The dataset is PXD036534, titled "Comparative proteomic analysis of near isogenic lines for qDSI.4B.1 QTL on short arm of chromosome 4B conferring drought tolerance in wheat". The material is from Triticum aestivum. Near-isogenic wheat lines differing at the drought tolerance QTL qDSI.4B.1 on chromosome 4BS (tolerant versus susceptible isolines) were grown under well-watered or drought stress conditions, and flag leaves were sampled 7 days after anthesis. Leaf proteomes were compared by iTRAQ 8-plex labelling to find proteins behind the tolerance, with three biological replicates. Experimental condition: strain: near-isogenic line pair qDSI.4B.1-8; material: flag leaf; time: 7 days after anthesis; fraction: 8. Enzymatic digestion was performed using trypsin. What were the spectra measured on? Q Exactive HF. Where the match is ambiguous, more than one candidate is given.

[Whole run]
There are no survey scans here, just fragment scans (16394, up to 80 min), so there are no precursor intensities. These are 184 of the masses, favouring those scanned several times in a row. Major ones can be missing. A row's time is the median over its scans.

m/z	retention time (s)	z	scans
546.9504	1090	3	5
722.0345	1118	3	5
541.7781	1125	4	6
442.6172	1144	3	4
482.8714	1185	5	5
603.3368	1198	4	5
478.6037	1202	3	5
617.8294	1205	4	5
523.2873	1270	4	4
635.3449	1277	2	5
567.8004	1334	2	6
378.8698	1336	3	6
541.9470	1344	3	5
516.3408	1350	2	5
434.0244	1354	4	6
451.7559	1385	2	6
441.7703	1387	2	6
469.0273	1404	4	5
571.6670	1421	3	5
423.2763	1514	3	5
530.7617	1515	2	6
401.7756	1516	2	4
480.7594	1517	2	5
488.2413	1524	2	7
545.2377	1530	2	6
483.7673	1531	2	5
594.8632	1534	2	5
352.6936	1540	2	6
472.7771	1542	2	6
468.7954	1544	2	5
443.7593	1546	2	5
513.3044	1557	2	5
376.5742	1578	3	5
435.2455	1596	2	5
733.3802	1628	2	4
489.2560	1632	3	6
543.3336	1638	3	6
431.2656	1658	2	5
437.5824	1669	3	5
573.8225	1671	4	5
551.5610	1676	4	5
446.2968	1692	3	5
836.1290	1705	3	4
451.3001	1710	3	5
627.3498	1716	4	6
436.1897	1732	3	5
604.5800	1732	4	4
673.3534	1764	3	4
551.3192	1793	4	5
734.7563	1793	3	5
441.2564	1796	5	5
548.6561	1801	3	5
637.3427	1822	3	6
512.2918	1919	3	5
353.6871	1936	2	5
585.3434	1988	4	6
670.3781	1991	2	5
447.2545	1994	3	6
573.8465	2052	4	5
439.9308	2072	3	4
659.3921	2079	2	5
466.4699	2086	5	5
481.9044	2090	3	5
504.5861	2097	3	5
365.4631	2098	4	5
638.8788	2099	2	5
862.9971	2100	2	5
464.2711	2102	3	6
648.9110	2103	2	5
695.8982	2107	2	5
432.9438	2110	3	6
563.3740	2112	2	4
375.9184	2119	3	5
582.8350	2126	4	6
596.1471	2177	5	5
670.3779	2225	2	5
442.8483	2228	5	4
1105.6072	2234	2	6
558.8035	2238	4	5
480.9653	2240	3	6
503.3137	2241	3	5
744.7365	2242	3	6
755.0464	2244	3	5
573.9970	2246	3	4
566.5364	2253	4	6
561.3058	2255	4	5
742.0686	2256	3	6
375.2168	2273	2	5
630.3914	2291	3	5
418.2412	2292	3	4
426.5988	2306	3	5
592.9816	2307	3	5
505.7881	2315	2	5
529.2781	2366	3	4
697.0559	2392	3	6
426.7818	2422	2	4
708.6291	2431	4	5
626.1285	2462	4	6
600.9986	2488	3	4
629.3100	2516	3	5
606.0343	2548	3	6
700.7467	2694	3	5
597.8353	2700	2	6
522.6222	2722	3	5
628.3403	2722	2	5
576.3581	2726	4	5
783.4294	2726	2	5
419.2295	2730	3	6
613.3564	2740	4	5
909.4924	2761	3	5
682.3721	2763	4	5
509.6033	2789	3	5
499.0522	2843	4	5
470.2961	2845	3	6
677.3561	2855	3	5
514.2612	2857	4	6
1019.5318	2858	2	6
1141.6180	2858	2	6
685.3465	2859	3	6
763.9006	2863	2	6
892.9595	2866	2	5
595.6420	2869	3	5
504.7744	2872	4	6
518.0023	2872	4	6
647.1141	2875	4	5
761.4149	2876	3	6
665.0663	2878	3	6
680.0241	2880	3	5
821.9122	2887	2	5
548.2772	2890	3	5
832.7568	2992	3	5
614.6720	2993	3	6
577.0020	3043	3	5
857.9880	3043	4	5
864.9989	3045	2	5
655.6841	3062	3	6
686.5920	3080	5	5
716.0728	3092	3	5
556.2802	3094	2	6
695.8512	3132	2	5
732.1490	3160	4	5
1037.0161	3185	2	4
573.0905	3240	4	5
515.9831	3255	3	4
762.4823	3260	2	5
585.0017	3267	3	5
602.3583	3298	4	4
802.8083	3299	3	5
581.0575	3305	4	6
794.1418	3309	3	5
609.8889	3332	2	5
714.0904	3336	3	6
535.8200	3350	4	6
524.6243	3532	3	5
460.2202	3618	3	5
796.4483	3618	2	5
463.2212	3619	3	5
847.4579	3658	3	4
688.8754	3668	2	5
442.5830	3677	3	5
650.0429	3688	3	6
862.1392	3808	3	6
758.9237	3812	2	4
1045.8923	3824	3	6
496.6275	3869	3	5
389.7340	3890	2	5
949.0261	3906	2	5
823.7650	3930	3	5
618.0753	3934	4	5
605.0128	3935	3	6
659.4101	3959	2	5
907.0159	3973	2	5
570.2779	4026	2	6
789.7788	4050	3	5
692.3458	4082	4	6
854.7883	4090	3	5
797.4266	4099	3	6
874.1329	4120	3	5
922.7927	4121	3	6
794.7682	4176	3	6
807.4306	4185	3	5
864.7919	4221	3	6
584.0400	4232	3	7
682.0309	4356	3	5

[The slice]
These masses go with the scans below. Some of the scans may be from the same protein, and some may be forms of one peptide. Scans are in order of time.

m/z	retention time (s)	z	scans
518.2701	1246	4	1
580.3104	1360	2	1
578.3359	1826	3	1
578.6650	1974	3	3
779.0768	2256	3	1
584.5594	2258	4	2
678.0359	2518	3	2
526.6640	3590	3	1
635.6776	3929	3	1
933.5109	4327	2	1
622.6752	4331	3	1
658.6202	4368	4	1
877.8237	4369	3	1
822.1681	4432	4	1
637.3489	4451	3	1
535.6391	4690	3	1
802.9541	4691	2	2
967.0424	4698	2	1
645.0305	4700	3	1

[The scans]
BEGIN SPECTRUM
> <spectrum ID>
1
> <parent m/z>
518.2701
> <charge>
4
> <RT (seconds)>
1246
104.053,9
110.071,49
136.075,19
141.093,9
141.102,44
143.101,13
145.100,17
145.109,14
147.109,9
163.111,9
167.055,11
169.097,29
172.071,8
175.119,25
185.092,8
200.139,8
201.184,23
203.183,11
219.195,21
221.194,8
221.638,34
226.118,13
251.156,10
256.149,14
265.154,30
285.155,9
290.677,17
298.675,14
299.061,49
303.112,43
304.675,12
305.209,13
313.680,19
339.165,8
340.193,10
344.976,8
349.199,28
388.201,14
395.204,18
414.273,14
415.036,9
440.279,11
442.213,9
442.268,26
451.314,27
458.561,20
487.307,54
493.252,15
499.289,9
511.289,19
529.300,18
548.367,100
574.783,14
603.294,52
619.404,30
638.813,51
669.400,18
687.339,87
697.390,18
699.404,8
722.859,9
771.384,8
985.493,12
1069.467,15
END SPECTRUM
Marked peaks: none made
What it could be: unidentified

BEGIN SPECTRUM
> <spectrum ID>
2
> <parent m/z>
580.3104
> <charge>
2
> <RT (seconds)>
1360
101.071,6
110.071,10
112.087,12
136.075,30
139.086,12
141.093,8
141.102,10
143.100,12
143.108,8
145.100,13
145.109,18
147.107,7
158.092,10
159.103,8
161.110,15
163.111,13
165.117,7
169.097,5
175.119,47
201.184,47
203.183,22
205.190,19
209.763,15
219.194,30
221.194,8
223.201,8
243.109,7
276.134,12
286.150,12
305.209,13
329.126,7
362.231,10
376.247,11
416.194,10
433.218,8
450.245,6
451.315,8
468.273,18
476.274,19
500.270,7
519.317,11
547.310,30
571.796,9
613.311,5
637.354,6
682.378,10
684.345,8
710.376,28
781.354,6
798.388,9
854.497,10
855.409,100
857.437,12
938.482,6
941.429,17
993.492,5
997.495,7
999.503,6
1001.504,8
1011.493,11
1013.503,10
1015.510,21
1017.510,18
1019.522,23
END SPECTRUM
Marked peaks: 101.071 [Q immonium]; 112.087 [R-NH3 immonium]; 136.075 [Y immonium]; 158.092 [y1-NH3]; 175.119 [y1]; 286.150 [y2-NH3]; 305.209 [whole tag]; 362.231 [b1]; 433.218 [y3-NH3]; 450.245 [y3]; 476.274 [b2]; 519.317 [a3]; 547.310 [b3]; 571.796 [precursor-NH3(2+)]; 613.311 [y4]; 682.378 [a4]; 684.345 [y5]; 710.376 [b4]; 781.354 [y6-NH3]; 798.388 [y6]; 857.437 [b5]
What it could be:
  [+304.2054]-GNAYFQR - confident
From: F-ATPase gamma subunit (CAMPLR22A2D_LOCUS2148, A0A9R1JFF2)

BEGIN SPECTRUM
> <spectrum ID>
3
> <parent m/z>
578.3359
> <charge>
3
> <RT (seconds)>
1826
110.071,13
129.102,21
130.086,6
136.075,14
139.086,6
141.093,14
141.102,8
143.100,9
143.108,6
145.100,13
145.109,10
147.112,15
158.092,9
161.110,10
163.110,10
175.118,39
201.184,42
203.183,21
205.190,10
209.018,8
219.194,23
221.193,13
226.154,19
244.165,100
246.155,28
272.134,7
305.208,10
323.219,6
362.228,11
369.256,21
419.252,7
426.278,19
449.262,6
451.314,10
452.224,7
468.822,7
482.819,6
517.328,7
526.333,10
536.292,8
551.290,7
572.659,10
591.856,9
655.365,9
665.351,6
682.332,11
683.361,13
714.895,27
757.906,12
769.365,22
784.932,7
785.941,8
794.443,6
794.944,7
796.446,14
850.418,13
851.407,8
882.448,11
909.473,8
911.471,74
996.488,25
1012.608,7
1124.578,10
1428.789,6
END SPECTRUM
Marked peaks: 136.075 [Y immonium]; 158.092 [y1-NH3]; 175.118 [y1]; 272.134 [y2-NH3]; 369.256 [b1(2+)]; 426.278 [b2(2+)]; 452.224 [y3]; 482.819 [b3(2+)]; 517.328 [b4-H2O(2+)]; 526.333 [b4(2+)]; 551.290 [y4]; 572.659 [precursor-NH3(3+)]; 591.856 [b5(2+)]; 682.332 [y5]; 769.365 [y6]; 882.448 [y7]; 996.488 [y8]
What it could be:
  [+304.2054]-K[+304.2054]NLSMVYNR - confident
From: F-ATPase gamma subunit (CAMPLR22A2D_LOCUS2148, A0A9R1JFF2)

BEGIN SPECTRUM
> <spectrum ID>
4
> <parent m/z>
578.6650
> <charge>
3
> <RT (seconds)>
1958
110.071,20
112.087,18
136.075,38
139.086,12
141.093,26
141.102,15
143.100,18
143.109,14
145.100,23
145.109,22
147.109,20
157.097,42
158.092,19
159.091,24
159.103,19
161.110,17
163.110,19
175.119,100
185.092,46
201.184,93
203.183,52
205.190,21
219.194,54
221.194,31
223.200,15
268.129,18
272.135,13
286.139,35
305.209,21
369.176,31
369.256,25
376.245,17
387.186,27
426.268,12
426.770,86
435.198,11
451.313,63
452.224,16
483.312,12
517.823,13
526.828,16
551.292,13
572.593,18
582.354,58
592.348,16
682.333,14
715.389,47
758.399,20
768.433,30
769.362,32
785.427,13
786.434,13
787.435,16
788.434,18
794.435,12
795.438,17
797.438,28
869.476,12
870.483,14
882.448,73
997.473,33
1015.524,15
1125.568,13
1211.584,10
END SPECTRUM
Compared with scan 3, this peptide measures about 0.99 Da heavier. Recurring here: scan 3's b1(2+), y1, y3, y4, y5, y6 and y7. Moved by the same mass, divided by the ion's charge: scan 3's b2(2+) to 426.770, b3(2+) to 483.312, b4(2+) to 526.828, b5(2+) to 592.348, y8 to 997.473.
Marked peaks: 112.087 [R-NH3 immonium]; 136.075 [Y immonium]; 158.092 [y1-NH3]; 175.119 [y1]; 272.135 [y2-NH3]; 305.209 [whole tag]; 369.256 [b1(2+)]; 426.770 [b2(2+)]; 435.198 [y3-NH3]; 452.224 [y3]; 483.312 [b3(2+)]; 517.823 [b4-H2O(2+)]; 526.828 [b4(2+)]; 551.292 [y4]; 592.348 [b5(2+)]; 682.333 [y5]; 769.362 [y6]; 882.448 [y7]; 997.473 [y8]
What it could be:
  [+304.2054]-K[+304.2054]N[+0.9840]LSMVYNR - confident
From: F-ATPase gamma subunit (CAMPLR22A2D_LOCUS2148, A0A9R1JFF2)

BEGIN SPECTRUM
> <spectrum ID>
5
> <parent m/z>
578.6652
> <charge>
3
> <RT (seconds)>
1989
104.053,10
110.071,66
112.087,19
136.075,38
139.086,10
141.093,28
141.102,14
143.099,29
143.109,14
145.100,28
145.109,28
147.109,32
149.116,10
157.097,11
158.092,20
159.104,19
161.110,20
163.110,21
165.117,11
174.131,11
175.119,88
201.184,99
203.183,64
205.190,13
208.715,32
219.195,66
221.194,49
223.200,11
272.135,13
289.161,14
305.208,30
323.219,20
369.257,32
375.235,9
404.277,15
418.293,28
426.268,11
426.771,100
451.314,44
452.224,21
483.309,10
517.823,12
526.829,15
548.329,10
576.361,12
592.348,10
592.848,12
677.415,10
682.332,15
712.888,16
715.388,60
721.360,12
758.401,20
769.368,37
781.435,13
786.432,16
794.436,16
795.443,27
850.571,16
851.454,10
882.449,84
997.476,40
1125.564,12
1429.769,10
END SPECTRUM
Same precursor as scan 4. Shared peaks include scan 4's b4(2+), b5(2+), y1, y3, y5, y6, y7 and y8.
Marked peaks: 104.053 [M immonium]; 112.087 [R-NH3 immonium]; 136.075 [Y immonium]; 158.092 [y1-NH3]; 175.119 [y1]; 272.135 [y2-NH3]; 289.161 [y2]; 369.257 [b1(2+)]; 426.771 [b2(2+)]; 452.224 [y3]; 483.309 [b3(2+)]; 517.823 [b4-H2O(2+)]; 526.829 [b4(2+)]; 592.348 [b5(2+)]; 592.848 [b5(2+) isotope]; 682.332 [y5]; 769.368 [y6]; 882.449 [y7]; 997.476 [y8]
What it could be:
  [+304.2054]-K[+304.2054]N[+0.9840]LSMVYNR - confident
From: F-ATPase gamma subunit (CAMPLR22A2D_LOCUS2148, A0A9R1JFF2)

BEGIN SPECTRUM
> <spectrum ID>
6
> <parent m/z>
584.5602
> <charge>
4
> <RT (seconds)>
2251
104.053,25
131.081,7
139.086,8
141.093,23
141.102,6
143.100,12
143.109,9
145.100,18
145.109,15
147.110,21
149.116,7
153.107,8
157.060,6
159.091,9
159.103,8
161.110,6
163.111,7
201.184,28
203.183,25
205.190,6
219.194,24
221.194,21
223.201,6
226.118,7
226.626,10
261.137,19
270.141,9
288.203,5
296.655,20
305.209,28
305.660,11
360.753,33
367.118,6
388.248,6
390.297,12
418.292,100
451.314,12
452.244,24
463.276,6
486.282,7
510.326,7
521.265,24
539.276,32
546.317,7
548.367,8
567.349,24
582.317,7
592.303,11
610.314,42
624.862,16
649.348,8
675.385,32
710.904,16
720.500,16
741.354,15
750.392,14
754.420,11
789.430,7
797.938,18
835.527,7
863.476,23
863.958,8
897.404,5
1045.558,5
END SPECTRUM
Marked peaks: 104.053 [M immonium]; 305.209 [whole tag]; 360.753 [y3(2+)]; 451.314 [y1]; 452.244 [b1]; 510.326 [y6(2+)]; 521.265 [b2-H2O]; 539.276 [b2]; 546.317 [b3-CH4SO]; 567.349 [y7(2+)]; 582.317 [a3]; 592.303 [b3-H2O]; 610.314 [b3]; 624.862 [y8(2+)]; 675.385 [y9(2+)]; 710.904 [y10(2+)]; 720.500 [y3]; 741.354 [b4]; 754.420 [y11(2+)]; 797.938 [y12(2+)]; 835.527 [y4]; 897.404 [b6-H2O]
What it could be:
  [+304.2054]-M[+15.9949]SAMSSATDNAIDLRK[+304.2054] - confident
From: F-ATPase gamma subunit (CAMPLR22A2D_LOCUS2148, A0A9R1JFF2)

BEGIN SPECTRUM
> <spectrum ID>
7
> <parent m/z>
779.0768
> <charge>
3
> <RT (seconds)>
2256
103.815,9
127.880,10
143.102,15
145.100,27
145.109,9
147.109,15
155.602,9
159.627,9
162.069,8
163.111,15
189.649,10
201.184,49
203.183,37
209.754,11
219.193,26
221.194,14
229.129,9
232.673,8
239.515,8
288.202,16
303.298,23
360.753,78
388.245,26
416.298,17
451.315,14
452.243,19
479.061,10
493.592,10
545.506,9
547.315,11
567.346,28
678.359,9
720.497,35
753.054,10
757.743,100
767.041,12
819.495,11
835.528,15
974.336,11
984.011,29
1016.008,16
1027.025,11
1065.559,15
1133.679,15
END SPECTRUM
The same neutral mass as scan 6, at another charge and at about the same time. The peaks in common include scan 6's b1, y1, y3, y3(2+), y4 and y7(2+).
Marked peaks: 360.753 [y3(2+)]; 451.315 [y1]; 452.243 [b1]; 567.346 [y7(2+)]; 720.497 [y3]; 757.743 [precursor-CH4SO(3+)]; 835.528 [y4]; 1133.679 [y7]
What it could be:
  [+304.2054]-M[+15.9949]SAMSSATDNAIDLRK[+304.2054] - fairly confident
From: F-ATPase gamma subunit (CAMPLR22A2D_LOCUS2148, A0A9R1JFF2)

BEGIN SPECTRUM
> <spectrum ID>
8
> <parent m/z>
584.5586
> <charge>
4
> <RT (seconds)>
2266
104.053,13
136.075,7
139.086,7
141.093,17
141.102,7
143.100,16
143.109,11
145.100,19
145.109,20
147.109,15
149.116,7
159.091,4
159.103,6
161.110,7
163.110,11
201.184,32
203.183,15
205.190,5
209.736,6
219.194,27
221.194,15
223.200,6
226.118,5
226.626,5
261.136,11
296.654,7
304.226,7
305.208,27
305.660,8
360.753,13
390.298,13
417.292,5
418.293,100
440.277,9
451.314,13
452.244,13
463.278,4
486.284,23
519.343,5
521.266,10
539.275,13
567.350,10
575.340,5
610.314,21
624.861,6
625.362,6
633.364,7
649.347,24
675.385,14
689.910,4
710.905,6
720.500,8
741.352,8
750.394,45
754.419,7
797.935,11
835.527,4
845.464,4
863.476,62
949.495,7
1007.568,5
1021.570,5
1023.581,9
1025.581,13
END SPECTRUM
Same neutral mass as scan 7, in a different charge state and at about the same time. The peaks in common include that scan's b1, y1, y3, y3(2+), y4 and y7(2+).
Marked peaks: 104.053 [M immonium]; 360.753 [y3(2+)]; 451.314 [y1]; 452.244 [b1]; 521.266 [b2-H2O]; 539.275 [b2]; 567.350 [y7(2+)]; 610.314 [b3]; 624.861 [y8(2+)]; 625.362 [y8(2+) isotope]; 675.385 [y9(2+)]; 710.905 [y10(2+)]; 720.500 [y3]; 741.352 [b4]; 754.419 [y11(2+)]; 797.935 [y12(2+)]; 835.527 [y4]
What it could be:
  [+304.2054]-M[+15.9949]SAMSSATDNAIDLRK[+304.2054] - confident
From: F-ATPase gamma subunit (CAMPLR22A2D_LOCUS2148, A0A9R1JFF2)

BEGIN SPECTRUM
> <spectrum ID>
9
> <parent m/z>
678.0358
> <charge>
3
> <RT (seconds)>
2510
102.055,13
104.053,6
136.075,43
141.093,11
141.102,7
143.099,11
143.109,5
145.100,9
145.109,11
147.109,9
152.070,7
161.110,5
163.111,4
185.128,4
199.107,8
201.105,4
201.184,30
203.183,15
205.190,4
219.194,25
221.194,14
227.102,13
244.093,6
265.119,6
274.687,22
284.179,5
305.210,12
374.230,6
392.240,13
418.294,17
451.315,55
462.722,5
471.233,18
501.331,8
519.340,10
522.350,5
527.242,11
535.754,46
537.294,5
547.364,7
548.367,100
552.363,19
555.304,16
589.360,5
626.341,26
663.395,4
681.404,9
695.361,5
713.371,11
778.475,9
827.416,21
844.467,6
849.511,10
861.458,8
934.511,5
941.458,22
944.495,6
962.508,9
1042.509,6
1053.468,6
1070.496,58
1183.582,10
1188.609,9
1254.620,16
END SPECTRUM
Marked peaks: 102.055 [E immonium]; 104.053 [M immonium]; 136.075 [Y immonium]; 185.128 [int. LA]; 244.093 [int. NE]; 274.687 [y2(2+)]; 305.210 [whole tag]; 392.240 [b1]; 451.315 [y1]; 537.294 [b2-H2O]; 548.367 [y2]; 555.304 [b2]; 626.341 [b3]; 695.361 [b4-H2O]; 713.371 [b4]; 778.475 [y4]; 827.416 [b5]; 849.511 [y5]; 941.458 [b6]; 1042.509 [a7]; 1053.468 [b7-NH3]; 1070.496 [b7]; 1183.582 [b8]; 1254.620 [b9]
What it could be:
  [+304.2054]-SYASNNELAVMPK[+304.2054] - confident
From: PsbP C-terminal domain-containing protein (CFC21_076376, A0A9R1HS01)

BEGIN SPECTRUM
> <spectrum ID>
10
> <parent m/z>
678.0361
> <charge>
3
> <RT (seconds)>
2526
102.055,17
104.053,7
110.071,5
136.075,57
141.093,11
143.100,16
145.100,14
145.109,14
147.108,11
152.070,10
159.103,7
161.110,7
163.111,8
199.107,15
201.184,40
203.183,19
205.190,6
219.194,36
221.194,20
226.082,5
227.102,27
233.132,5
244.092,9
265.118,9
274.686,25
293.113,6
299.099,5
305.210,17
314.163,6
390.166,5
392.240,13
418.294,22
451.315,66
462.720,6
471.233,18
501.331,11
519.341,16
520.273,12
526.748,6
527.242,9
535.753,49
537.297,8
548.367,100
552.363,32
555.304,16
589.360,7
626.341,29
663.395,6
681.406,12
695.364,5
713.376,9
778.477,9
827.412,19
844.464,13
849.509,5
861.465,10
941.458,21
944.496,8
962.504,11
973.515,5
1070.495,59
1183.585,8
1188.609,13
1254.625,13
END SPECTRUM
The same precursor as scan 9 and at about the same time. The peaks in common include that scan's b7, b8, b9, y1, y2, y2(2+), y4 and y5.
Marked peaks: 102.055 [E immonium]; 104.053 [M immonium]; 136.075 [Y immonium]; 226.082 [int. NE-H2O]; 244.092 [int. NE]; 274.686 [y2(2+)]; 305.210 [whole tag]; 392.240 [b1]; 451.315 [y1]; 537.297 [b2-H2O]; 548.367 [y2]; 555.304 [b2]; 626.341 [b3]; 695.364 [b4-H2O]; 713.376 [b4]; 778.477 [y4]; 827.412 [b5]; 849.509 [y5]; 941.458 [b6]; 1070.495 [b7]; 1183.585 [b8]; 1254.625 [b9]
What it could be:
  [+304.2054]-SYASNNELAVMPK[+304.2054] - confident
From: PsbP C-terminal domain-containing protein (CFC21_076376, A0A9R1HS01)

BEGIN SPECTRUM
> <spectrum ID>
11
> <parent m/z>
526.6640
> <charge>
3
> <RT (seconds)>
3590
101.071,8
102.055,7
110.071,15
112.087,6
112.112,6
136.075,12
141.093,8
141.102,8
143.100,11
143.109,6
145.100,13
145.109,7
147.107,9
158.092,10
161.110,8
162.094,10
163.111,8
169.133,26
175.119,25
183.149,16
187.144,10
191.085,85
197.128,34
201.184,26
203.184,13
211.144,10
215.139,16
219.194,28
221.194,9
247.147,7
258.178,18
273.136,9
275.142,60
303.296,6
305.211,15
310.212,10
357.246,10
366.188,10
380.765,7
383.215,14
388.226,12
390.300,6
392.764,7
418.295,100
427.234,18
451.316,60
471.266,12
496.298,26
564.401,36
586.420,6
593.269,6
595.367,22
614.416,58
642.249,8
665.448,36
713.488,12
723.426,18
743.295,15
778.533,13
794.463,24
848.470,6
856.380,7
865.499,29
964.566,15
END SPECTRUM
Marked peaks: 101.071 [Q immonium]; 110.071 [H immonium]; 112.087 [R-NH3 immonium]; 158.092 [y1-NH3]; 175.119 [y1]; 305.211 [whole tag]; 366.188 [y3-NH3]; 383.215 [y3]; 390.300 [a1]; 418.295 [b1]; 496.298 [y4]; 586.420 [a3]; 595.367 [y5]; 614.416 [b3]; 713.488 [b4]; 723.426 [y6]; 794.463 [y7]; 848.470 [y8-NH3]; 865.499 [y8]; 964.566 [y9]
What it could be:
  [+304.2054]-LPVVAAQVLHAR - confident
From: FAD-binding domain-containing protein (CFC21_098789, A0A9R1LXW2)

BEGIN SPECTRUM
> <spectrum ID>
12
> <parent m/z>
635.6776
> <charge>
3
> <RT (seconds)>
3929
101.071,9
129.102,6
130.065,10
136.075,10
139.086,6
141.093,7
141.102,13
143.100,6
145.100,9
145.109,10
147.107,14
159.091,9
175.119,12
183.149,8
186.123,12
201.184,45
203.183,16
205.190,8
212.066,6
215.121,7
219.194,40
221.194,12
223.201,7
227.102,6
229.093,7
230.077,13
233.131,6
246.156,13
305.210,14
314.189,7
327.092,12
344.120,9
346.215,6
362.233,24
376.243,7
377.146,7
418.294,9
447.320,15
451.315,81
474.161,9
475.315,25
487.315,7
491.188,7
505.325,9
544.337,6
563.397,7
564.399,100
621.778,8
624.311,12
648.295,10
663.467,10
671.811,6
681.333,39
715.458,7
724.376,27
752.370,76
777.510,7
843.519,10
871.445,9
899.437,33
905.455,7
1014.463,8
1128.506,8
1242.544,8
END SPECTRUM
Marked peaks: 229.093 [int. NN]; 230.077 [int. N[+0.9840]N]; 305.210 [whole tag]; 344.120 [int. N[+0.9840]NN]; 362.233 [b1]; 377.146 [int. FN[+0.9840]N]; 447.320 [a2]; 451.315 [y1]; 475.315 [b2]; 491.188 [int. FN[+0.9840]NN]; 564.399 [y2]; 624.311 [b3]; 663.467 [y3]; 681.333 [b4]; 724.376 [a5]; 752.370 [b5]; 777.510 [y4]; 871.445 [a6]; 899.437 [b6]; 1014.463 [b7]; 1128.506 [b8]; 1242.544 [b9]
What it could be:
  [+304.2054]-GLC[+45.9877]GAFN[+0.9840]NNVLK[+304.2054] - fairly confident
  [+304.2054]-GLC[+45.9877]GAFNN[+0.9840]NVLK[+304.2054] - doubtful
The doubt is over which residue is modified.
From: F-ATPase gamma subunit (CAMPLR22A2D_LOCUS2148, A0A9R1JFF2)

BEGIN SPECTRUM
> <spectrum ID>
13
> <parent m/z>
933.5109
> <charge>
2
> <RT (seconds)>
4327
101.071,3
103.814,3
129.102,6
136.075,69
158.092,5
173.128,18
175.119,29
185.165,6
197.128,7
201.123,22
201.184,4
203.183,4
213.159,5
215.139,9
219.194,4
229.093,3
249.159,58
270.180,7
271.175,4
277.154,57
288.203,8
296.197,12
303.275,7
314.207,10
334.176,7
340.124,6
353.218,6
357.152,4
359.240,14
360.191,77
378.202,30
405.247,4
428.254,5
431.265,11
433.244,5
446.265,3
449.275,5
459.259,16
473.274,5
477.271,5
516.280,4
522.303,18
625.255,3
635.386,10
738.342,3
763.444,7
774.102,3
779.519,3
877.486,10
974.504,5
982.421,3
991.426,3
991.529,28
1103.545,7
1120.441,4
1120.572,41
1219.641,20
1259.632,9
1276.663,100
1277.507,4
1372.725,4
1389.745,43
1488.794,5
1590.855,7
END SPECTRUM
Marked peaks: 101.071 [Q immonium]; 136.075 [Y immonium]; 158.092 [y1-NH3]; 173.128 [int. TV-CO]; 175.119 [y1]; 185.165 [int. VL-CO]; 197.128 [int. LT-H2O]; 201.123 [int. TV]; 213.159 [int. VL]; 215.139 [int. LT]; 229.093 [int. NN]; 249.159 [a2]; 270.180 [int. VLG]; 271.175 [y2-NH3]; 277.154 [b2]; 288.203 [y2]; 296.197 [int. LTV-H2O]; 314.207 [int. LTV]; 357.152 [int. NNQ]; 359.240 [y3]; 360.191 [b3-H2O]; 378.202 [b3]; 449.275 [a4]; 459.259 [b4-H2O]; 477.271 [b4]; 522.303 [y4]; 635.386 [y5]; 763.444 [y6]; 877.486 [y7]; 974.504 [y8-NH3]; 991.529 [y8]; 1103.545 [y9-NH3]; 1120.572 [y9]; 1219.641 [y10]; 1259.632 [y11-NH3]; 1276.663 [y11]; 1372.725 [y12-NH3]; 1389.745 [y12]
What it could be:
  YLTVLGVENNQLYALR - confident
From: PsbP C-terminal domain-containing protein (CFC21_076376, A0A9R1HS01)

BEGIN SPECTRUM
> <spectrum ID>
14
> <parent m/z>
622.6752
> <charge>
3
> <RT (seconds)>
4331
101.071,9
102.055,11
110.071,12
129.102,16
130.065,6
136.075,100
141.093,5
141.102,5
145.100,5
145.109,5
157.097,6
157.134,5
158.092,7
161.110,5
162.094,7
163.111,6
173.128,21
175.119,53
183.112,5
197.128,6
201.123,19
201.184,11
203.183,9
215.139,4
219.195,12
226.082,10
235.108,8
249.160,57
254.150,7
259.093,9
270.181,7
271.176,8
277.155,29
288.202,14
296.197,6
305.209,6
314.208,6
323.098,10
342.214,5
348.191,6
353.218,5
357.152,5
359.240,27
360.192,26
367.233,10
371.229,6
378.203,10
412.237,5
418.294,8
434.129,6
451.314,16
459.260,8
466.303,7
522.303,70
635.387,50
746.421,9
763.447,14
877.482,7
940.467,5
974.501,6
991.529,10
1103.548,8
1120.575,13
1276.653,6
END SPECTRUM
The same neutral mass as scan 13, in a different charge state and at about the same time. Shared peaks include that scan's y3, y4, y5, y6, y7, y8, y9 and y11.
Marked peaks: 101.071 [Q immonium]; 102.055 [E immonium]; 129.102 [int. GV-CO]; 136.075 [Y immonium]; 157.097 [int. GV]; 158.092 [y1-NH3]; 173.128 [int. TV-CO]; 175.119 [y1]; 183.112 [int. TV-H2O]; 197.128 [int. LT-H2O]; 201.123 [int. TV]; 215.139 [int. LT]; 235.108 [int. YA]; 249.160 [a2]; 270.181 [int. VLG]; 271.176 [y2-NH3]; 277.155 [b2]; 288.202 [y2]; 296.197 [int. LTV-H2O]; 314.208 [int. LTV]; 342.214 [y3-NH3]; 348.191 [int. LYA]; 357.152 [int. NNQ]; 359.240 [y3]; 360.192 [b3-H2O]; 371.229 [int. TVLG]; 378.203 [b3]; 459.260 [b4-H2O]; 522.303 [y4]; 635.387 [y5]; 746.421 [y6-NH3]; 763.447 [y6]; 877.482 [y7]; 974.501 [y8-NH3]; 991.529 [y8]; 1103.548 [y9-NH3]; 1120.575 [y9]; 1276.653 [y11]
What it could be:
  YLTVLGVENNQLYALR - confident
From: PsbP C-terminal domain-containing protein (CFC21_076376, A0A9R1HS01)

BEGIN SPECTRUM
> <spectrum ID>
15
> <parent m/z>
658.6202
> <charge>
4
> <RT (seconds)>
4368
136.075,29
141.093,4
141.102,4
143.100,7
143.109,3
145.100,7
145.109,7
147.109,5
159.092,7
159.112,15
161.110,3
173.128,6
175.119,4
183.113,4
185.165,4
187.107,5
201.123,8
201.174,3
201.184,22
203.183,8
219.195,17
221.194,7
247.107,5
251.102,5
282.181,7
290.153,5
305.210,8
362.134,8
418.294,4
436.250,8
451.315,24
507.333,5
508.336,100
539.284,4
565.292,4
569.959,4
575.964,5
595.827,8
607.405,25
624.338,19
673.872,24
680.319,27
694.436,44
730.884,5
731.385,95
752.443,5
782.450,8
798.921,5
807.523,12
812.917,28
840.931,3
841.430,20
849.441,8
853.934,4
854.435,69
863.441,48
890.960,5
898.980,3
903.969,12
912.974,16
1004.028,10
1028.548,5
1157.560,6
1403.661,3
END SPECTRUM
Marked peaks: 136.075 [Y immonium]; 159.112 [int. SV-CO]; 173.128 [int. TV-CO]; 183.113 [int. TV-H2O]; 187.107 [int. SV]; 201.123 [int. TV]; 305.210 [whole tag]; 436.250 [b1]; 451.315 [y1]; 508.336 [y2]; 539.284 [b6(2+)]; 565.292 [b2]; 595.827 [b7(2+)]; 607.405 [y3]; 624.338 [b8(2+)]; 673.872 [b9(2+)]; 680.319 [b3]; 694.436 [y4]; 731.385 [b10(2+)]; 807.523 [y5]; 812.917 [b11(2+)]; 854.435 [b12-H2O(2+)]; 863.441 [b12(2+)]; 903.969 [b13-H2O(2+)]; 912.974 [b13(2+)]; 1004.028 [b15-H2O(2+)]
What it could be:
  [+304.2054]-MEDLRQLGVDYTVISVGK[+304.2054] - confident
From: F-ATPase gamma subunit (CAMPLR22A2D_LOCUS2148, A0A9R1JFF2)

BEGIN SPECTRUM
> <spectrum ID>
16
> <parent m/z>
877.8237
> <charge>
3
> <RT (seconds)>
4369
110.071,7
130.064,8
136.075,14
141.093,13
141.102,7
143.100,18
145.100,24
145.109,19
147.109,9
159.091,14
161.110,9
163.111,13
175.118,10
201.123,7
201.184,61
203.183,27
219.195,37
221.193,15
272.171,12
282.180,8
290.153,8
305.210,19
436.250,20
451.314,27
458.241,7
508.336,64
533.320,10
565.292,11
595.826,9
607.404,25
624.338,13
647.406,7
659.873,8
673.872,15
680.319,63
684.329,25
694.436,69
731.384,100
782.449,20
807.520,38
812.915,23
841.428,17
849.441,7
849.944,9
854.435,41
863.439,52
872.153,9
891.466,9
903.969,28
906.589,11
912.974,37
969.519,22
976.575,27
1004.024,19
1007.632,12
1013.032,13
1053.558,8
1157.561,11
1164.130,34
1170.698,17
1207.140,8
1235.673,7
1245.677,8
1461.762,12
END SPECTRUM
Same neutral mass as scan 15, in a different charge state and at about the same time. Recurring here: scan 15's b11(2+), b12(2+), b13(2+), y1, y2, y3, y4 and y5.
Marked peaks: 136.075 [Y immonium]; 201.123 [int. TV]; 305.210 [whole tag]; 436.250 [b1]; 451.314 [y1]; 508.336 [y2]; 565.292 [b2]; 595.826 [b7(2+)]; 607.404 [y3]; 624.338 [b8(2+)]; 673.872 [b9(2+)]; 680.319 [b3]; 694.436 [y4]; 731.384 [b10(2+)]; 807.520 [y5]; 812.915 [b11(2+)]; 854.435 [b12-H2O(2+)]; 863.439 [b12(2+)]; 872.153 [precursor-NH3(3+)]; 903.969 [b13-H2O(2+)]; 906.589 [y6]; 912.974 [b13(2+)]; 969.519 [b14(2+)]; 976.575 [y15(2+)]; 1004.024 [b15-H2O(2+)]; 1007.632 [y7]; 1013.032 [b15(2+)]; 1053.558 [b16-H2O(2+)]; 1170.698 [y8]; 1461.762 [b10]
What it could be:
  [+304.2054]-MEDLRQLGVDYTVISVGK[+304.2054] - confident
From: F-ATPase gamma subunit (CAMPLR22A2D_LOCUS2148, A0A9R1JFF2)

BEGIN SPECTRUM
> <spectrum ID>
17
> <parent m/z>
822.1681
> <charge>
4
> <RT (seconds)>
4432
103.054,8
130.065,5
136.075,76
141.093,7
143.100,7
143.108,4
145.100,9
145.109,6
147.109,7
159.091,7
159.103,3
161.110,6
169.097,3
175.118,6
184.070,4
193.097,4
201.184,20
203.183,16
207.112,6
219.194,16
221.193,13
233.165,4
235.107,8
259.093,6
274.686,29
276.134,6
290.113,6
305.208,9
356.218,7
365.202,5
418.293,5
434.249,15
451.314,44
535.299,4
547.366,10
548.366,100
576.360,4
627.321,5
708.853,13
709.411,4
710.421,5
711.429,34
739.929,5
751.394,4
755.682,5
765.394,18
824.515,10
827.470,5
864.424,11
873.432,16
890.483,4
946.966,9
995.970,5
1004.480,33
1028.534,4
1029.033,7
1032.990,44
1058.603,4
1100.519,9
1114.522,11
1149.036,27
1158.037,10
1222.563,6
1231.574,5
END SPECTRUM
Marked peaks: 136.075 [Y immonium]; 207.112 [int. SF-CO]; 235.107 [int. SF]; 274.686 [y2(2+)]; 276.134 [int. GAF]; 356.218 [y3(2+)]; 434.249 [b1]; 451.314 [y1]; 535.299 [b2]; 548.366 [y2]; 627.321 [b9(2+)]; 708.853 [b10(2+)]; 711.429 [y3]; 765.394 [b11(2+)]; 824.515 [y4]; 864.424 [b13-H2O(2+)]; 873.432 [b13(2+)]; 946.966 [b14(2+)]; 995.970 [b15-NH3(2+)]; 1004.480 [b15(2+)]; 1032.990 [b16(2+)]; 1058.603 [y6]; 1114.522 [b17(2+)]; 1149.036 [b18-H2O(2+)]; 1158.037 [b18(2+)]; 1222.563 [b19-H2O(2+)]; 1231.574 [b19(2+)]
What it could be:
  [+304.2054]-ETTGGAFREYIDTFDGYSFIYPK[+304.2054] - confident
From: PsbP C-terminal domain-containing protein (CFC21_076376, A0A9R1HS01)

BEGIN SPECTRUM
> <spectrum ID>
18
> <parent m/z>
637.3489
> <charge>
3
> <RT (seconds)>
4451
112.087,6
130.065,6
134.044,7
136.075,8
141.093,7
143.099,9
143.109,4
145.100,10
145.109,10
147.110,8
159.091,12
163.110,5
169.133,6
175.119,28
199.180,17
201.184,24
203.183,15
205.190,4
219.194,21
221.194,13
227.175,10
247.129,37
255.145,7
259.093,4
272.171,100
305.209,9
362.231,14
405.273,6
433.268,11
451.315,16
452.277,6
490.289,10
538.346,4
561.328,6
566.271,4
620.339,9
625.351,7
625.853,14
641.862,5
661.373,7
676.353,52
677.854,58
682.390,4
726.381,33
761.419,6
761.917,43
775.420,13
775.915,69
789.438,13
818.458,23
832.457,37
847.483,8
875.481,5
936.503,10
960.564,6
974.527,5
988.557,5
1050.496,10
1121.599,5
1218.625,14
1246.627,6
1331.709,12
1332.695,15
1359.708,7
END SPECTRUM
Marked peaks: 112.087 [R-NH3 immonium]; 134.044 [y1]; 199.180 [int. LL-CO]; 227.175 [int. LL]; 247.129 [y2]; 305.209 [whole tag]; 362.231 [b1]; 405.273 [a2]; 433.268 [b2]; 490.289 [b3]; 561.328 [b4]; 566.271 [int. FFRD]; 620.339 [b9(2+)]; 676.353 [b5]; 677.854 [b10(2+)]; 726.381 [b11(2+)]; 775.915 [b12(2+)]; 789.438 [b6]; 832.457 [b13(2+)]; 936.503 [b7]; 974.527 [y8]; 1121.599 [y9]; 1331.709 [y11-H2O]
What it could be:
  [+304.2054]-GAGADIFFRDPVLLD - confident
From: PsbP C-terminal domain-containing protein (CFC21_076376, A0A9R1HS01)

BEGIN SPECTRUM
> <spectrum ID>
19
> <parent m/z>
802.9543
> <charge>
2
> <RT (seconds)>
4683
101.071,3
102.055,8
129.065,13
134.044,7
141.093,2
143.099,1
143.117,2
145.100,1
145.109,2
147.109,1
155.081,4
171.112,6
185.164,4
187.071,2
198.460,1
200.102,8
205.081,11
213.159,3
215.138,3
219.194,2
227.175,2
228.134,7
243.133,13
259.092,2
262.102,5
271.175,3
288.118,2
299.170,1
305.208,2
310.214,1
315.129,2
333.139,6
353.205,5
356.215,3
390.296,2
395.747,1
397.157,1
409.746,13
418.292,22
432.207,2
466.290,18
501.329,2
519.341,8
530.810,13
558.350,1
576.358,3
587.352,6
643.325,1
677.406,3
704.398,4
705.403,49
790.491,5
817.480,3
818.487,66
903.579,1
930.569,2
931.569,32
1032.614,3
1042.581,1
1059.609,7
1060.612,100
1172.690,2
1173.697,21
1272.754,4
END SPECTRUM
Marked peaks: 101.071 [int. AG-CO]; 102.055 [E immonium]; 129.065 [int. AG]; 134.044 [y1]; 143.117 [int. VA-CO]; 171.112 [int. VA]; 185.164 [int. IV-CO]; 187.071 [y2-H2O]; 200.102 [int. AGA]; 205.081 [y2]; 213.159 [int. IV]; 215.138 [int. EI-CO]; 227.175 [int. IL]; 228.134 [int. VAG]; 243.133 [int. EI]; 262.102 [y3]; 288.118 [int. TGE]; 299.170 [int. VAGA]; 305.208 [whole tag]; 315.129 [y4-H2O]; 333.139 [y4]; 356.215 [int. EIL]; 390.296 [a1]; 418.292 [b1]; 432.207 [y5]; 501.329 [b2-H2O]; 519.341 [b2]; 558.350 [b3-H2O]; 576.358 [b3]; 677.406 [a4]; 705.403 [b4]; 790.491 [a5]; 818.487 [b5]; 903.579 [a6]; 931.569 [b6]; 1032.614 [a7]; 1060.612 [b7]; 1173.697 [b8]; 1272.754 [b9]
What it could be:
  [+304.2054]-ITGEILEIVAGAD - confident
From: F-ATPase gamma subunit (CAMPLR22A2D_LOCUS2148, A0A9R1JFF2)

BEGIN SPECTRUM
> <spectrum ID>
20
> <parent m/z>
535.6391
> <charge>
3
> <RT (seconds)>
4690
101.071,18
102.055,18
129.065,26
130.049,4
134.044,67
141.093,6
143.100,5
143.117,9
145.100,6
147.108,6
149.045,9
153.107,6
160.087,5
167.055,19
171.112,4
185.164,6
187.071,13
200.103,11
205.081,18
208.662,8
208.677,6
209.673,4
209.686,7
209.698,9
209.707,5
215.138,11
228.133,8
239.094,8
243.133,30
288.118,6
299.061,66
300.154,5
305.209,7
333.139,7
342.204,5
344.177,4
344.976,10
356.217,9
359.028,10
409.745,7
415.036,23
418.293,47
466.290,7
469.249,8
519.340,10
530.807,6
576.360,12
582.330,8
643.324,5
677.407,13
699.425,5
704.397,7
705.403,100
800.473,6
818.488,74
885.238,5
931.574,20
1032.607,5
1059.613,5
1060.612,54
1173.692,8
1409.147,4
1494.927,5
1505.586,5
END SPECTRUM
Same neutral mass as scan 19, at another charge and at about the same time. Shared peaks include scan 19's b4, b5, b6, b7, b8, y1, y2 and y4.
Marked peaks: 101.071 [int. AG-CO]; 102.055 [E immonium]; 129.065 [int. AG]; 134.044 [y1]; 143.117 [int. VA-CO]; 171.112 [int. VA]; 187.071 [y2-H2O]; 200.103 [int. AGA]; 205.081 [y2]; 215.138 [int. EI-CO]; 228.133 [int. VAG]; 243.133 [int. EI]; 288.118 [int. TGE]; 300.154 [int. GEI]; 305.209 [whole tag]; 333.139 [y4]; 356.217 [int. EIL]; 418.293 [b1]; 519.340 [b2]; 576.360 [b3]; 677.407 [a4]; 705.403 [b4]; 800.473 [b5-H2O]; 818.488 [b5]; 931.574 [b6]; 1060.612 [b7]; 1173.692 [b8]
What it could be:
  [+304.2054]-ITGEILEIVAGAD - confident
From: F-ATPase gamma subunit (CAMPLR22A2D_LOCUS2148, A0A9R1JFF2)

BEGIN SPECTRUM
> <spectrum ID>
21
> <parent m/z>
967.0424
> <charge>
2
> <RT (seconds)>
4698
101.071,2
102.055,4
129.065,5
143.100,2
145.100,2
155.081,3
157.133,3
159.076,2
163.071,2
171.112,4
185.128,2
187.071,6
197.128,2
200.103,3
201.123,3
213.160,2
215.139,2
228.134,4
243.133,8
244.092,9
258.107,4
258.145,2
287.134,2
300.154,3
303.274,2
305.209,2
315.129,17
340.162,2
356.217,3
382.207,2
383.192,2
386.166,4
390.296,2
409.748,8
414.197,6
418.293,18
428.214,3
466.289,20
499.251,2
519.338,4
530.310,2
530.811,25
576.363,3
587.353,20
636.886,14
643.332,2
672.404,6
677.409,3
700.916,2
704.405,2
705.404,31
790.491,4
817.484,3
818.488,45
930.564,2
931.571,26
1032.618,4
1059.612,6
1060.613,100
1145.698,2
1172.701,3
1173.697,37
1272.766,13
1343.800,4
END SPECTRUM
Relative to scan 20, this peptide measures about 328.17 Da heavier. Recurring here: scan 20's b1, b2, b3, b4, b5, b6, b7 and b8.
Marked peaks: 101.071 [int. AG-CO]; 102.055 [E immonium]; 129.065 [int. AG]; 157.133 [int. AL-CO]; 159.076 [int. TG]; 163.071 [y2]; 171.112 [int. VA]; 185.128 [int. AL]; 187.071 [int. GE]; 200.103 [int. AGA]; 201.123 [int. LS]; 213.160 [int. IV]; 215.139 [int. EI-CO]; 228.134 [int. VAG]; 243.133 [int. EI]; 244.092 [int. GAD]; 258.107 [int. ADA]; 258.145 [y3-H2O]; 300.154 [int. GEI]; 305.209 [whole tag]; 315.129 [int. AGAD]; 356.217 [int. EIL]; 390.296 [a1]; 418.293 [b1]; 519.338 [b2]; 576.363 [b3]; 677.409 [a4]; 705.404 [b4]; 790.491 [a5]; 818.488 [b5]; 931.571 [b6]; 1032.618 [a7]; 1060.613 [b7]; 1145.698 [a8]; 1173.697 [b8]; 1272.766 [b9]; 1343.800 [b10]
What it could be:
  [+304.2054]-ITGEILEIVAGADALSG - confident
From: F-ATPase gamma subunit (CAMPLR22A2D_LOCUS2148, A0A9R1JFF2)

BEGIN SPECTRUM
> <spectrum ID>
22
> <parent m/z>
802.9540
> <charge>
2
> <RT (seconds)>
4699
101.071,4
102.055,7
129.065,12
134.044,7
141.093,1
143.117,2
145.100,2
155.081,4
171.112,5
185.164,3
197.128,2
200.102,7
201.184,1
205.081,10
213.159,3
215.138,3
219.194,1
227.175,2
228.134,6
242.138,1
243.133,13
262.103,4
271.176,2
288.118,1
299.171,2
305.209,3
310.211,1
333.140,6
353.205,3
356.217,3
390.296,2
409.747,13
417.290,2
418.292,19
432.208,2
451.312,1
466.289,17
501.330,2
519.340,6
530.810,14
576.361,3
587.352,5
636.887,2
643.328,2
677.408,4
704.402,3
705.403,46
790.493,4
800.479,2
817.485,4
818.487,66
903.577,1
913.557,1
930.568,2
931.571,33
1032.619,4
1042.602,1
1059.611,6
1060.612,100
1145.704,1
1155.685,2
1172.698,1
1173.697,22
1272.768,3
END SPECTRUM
The same precursor as scan 19 and at about the same time. Recurring here: that scan's b7, b8, b9, y1, y2, y3, y4 and y5.
Marked peaks: 101.071 [int. AG-CO]; 102.055 [E immonium]; 129.065 [int. AG]; 134.044 [y1]; 143.117 [int. VA-CO]; 171.112 [int. VA]; 185.164 [int. IV-CO]; 200.102 [int. AGA]; 205.081 [y2]; 213.159 [int. IV]; 215.138 [int. EI-CO]; 227.175 [int. IL]; 228.134 [int. VAG]; 243.133 [int. EI]; 262.103 [y3]; 288.118 [int. TGE]; 299.171 [int. VAGA]; 305.209 [whole tag]; 333.140 [y4]; 356.217 [int. EIL]; 390.296 [a1]; 418.292 [b1]; 432.208 [y5]; 501.330 [b2-H2O]; 519.340 [b2]; 576.361 [b3]; 677.408 [a4]; 705.403 [b4]; 790.493 [a5]; 800.479 [b5-H2O]; 818.487 [b5]; 903.577 [a6]; 913.557 [b6-H2O]; 931.571 [b6]; 1032.619 [a7]; 1042.602 [b7-H2O]; 1060.612 [b7]; 1145.704 [a8]; 1155.685 [b8-H2O]; 1173.697 [b8]; 1272.768 [b9]
What it could be:
  [+304.2054]-ITGEILEIVAGAD - confident
From: F-ATPase gamma subunit (CAMPLR22A2D_LOCUS2148, A0A9R1JFF2)

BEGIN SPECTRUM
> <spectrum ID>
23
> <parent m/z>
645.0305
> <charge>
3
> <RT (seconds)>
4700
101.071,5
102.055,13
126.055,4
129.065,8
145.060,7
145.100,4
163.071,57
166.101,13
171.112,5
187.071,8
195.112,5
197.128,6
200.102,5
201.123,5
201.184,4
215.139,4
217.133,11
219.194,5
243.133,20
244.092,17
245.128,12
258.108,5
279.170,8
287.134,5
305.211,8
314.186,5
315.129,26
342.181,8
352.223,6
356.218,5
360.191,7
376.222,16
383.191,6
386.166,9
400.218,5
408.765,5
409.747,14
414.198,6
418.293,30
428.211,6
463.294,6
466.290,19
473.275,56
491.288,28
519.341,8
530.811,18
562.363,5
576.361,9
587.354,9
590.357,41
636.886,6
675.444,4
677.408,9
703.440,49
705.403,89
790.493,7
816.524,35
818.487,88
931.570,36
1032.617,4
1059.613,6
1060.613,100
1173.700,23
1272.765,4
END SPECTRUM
Same neutral mass as scan 21, at another charge and at about the same time. Shared peaks include that scan's b3, b4, b5, b6, b7, b8, b9 and y2.
Marked peaks: 101.071 [int. AG-CO]; 102.055 [E immonium]; 129.065 [int. AG]; 145.060 [y2-H2O]; 163.071 [y2]; 171.112 [int. VA]; 187.071 [int. GE]; 200.102 [int. AGA]; 201.123 [int. LS]; 215.139 [int. EI-CO]; 243.133 [int. EI]; 244.092 [int. GAD]; 258.108 [int. ADA]; 305.211 [whole tag]; 315.129 [int. AGAD]; 356.218 [int. EIL]; 418.293 [b1]; 519.341 [b2]; 576.361 [b3]; 677.408 [a4]; 705.403 [b4]; 790.493 [a5]; 818.487 [b5]; 931.570 [b6]; 1032.617 [a7]; 1060.613 [b7]; 1173.700 [b8]; 1272.765 [b9]
What it could be:
  [+304.2054]-ITGEILEIVAGADALSG - confident
From: F-ATPase gamma subunit (CAMPLR22A2D_LOCUS2148, A0A9R1JFF2)

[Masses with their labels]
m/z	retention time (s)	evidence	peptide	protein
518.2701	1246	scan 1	unknown	-
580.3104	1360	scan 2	[+304.2054]-GNAYFQR	F-ATPase gamma subunit (A0A9R1JFF2)
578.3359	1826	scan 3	[+304.2054]-K[+304.2054]NLSMVYNR	F-ATPase gamma subunit (A0A9R1JFF2)
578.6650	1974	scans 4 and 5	[+304.2054]-K[+304.2054]N[+0.9840]LSMVYNR	F-ATPase gamma subunit (A0A9R1JFF2)
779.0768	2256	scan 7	[+304.2054]-M[+15.9949]SAMSSATDNAIDLRK[+304.2054]	F-ATPase gamma subunit (A0A9R1JFF2)
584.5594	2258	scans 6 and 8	[+304.2054]-M[+15.9949]SAMSSATDNAIDLRK[+304.2054]	F-ATPase gamma subunit (A0A9R1JFF2)
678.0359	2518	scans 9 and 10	[+304.2054]-SYASNNELAVMPK[+304.2054]	PsbP C-terminal domain-containing protein (A0A9R1HS01)
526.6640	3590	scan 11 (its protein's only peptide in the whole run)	[+304.2054]-LPVVAAQVLHAR	FAD-binding domain-containing protein (A0A9R1LXW2) (rests on one peptide)
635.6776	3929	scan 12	[+304.2054]-GLC[+45.9877]GAFN[+0.9840]NNVLK[+304.2054] (site uncertain)	F-ATPase gamma subunit (A0A9R1JFF2)
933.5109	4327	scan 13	YLTVLGVENNQLYALR	PsbP C-terminal domain-containing protein (A0A9R1HS01)
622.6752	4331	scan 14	YLTVLGVENNQLYALR	PsbP C-terminal domain-containing protein (A0A9R1HS01)
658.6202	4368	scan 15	[+304.2054]-MEDLRQLGVDYTVISVGK[+304.2054]	F-ATPase gamma subunit (A0A9R1JFF2)
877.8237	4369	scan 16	[+304.2054]-MEDLRQLGVDYTVISVGK[+304.2054]	F-ATPase gamma subunit (A0A9R1JFF2)
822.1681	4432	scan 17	[+304.2054]-ETTGGAFREYIDTFDGYSFIYPK[+304.2054]	PsbP C-terminal domain-containing protein (A0A9R1HS01)
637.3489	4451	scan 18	[+304.2054]-GAGADIFFRDPVLLD	PsbP C-terminal domain-containing protein (A0A9R1HS01)
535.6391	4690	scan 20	[+304.2054]-ITGEILEIVAGAD	F-ATPase gamma subunit (A0A9R1JFF2)
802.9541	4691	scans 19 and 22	[+304.2054]-ITGEILEIVAGAD	F-ATPase gamma subunit (A0A9R1JFF2)
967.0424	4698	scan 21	[+304.2054]-ITGEILEIVAGADALSG	F-ATPase gamma subunit (A0A9R1JFF2)
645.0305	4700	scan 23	[+304.2054]-ITGEILEIVAGADALSG	F-ATPase gamma subunit (A0A9R1JFF2)

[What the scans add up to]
- Scans 2, 3, 4, 5, 6, 7, 8, 12, 15, 16, 19, 20, 21, 22 and 23: 7 peptides of F-ATPase gamma subunit (CAMPLR22A2D_LOCUS2148, A0A9R1JFF2). These scans cover residues 122-133, 139-156, 158-164, 314-337 and 343-359 of its 359 residues.
- Scans 9, 10, 13, 14, 17 and 18: 4 peptides of PsbP C-terminal domain-containing protein (CFC21_076376, A0A9R1HS01). These scans cover residues 114-136, 143-157, 232-244 and 256-271 of its 300 residues.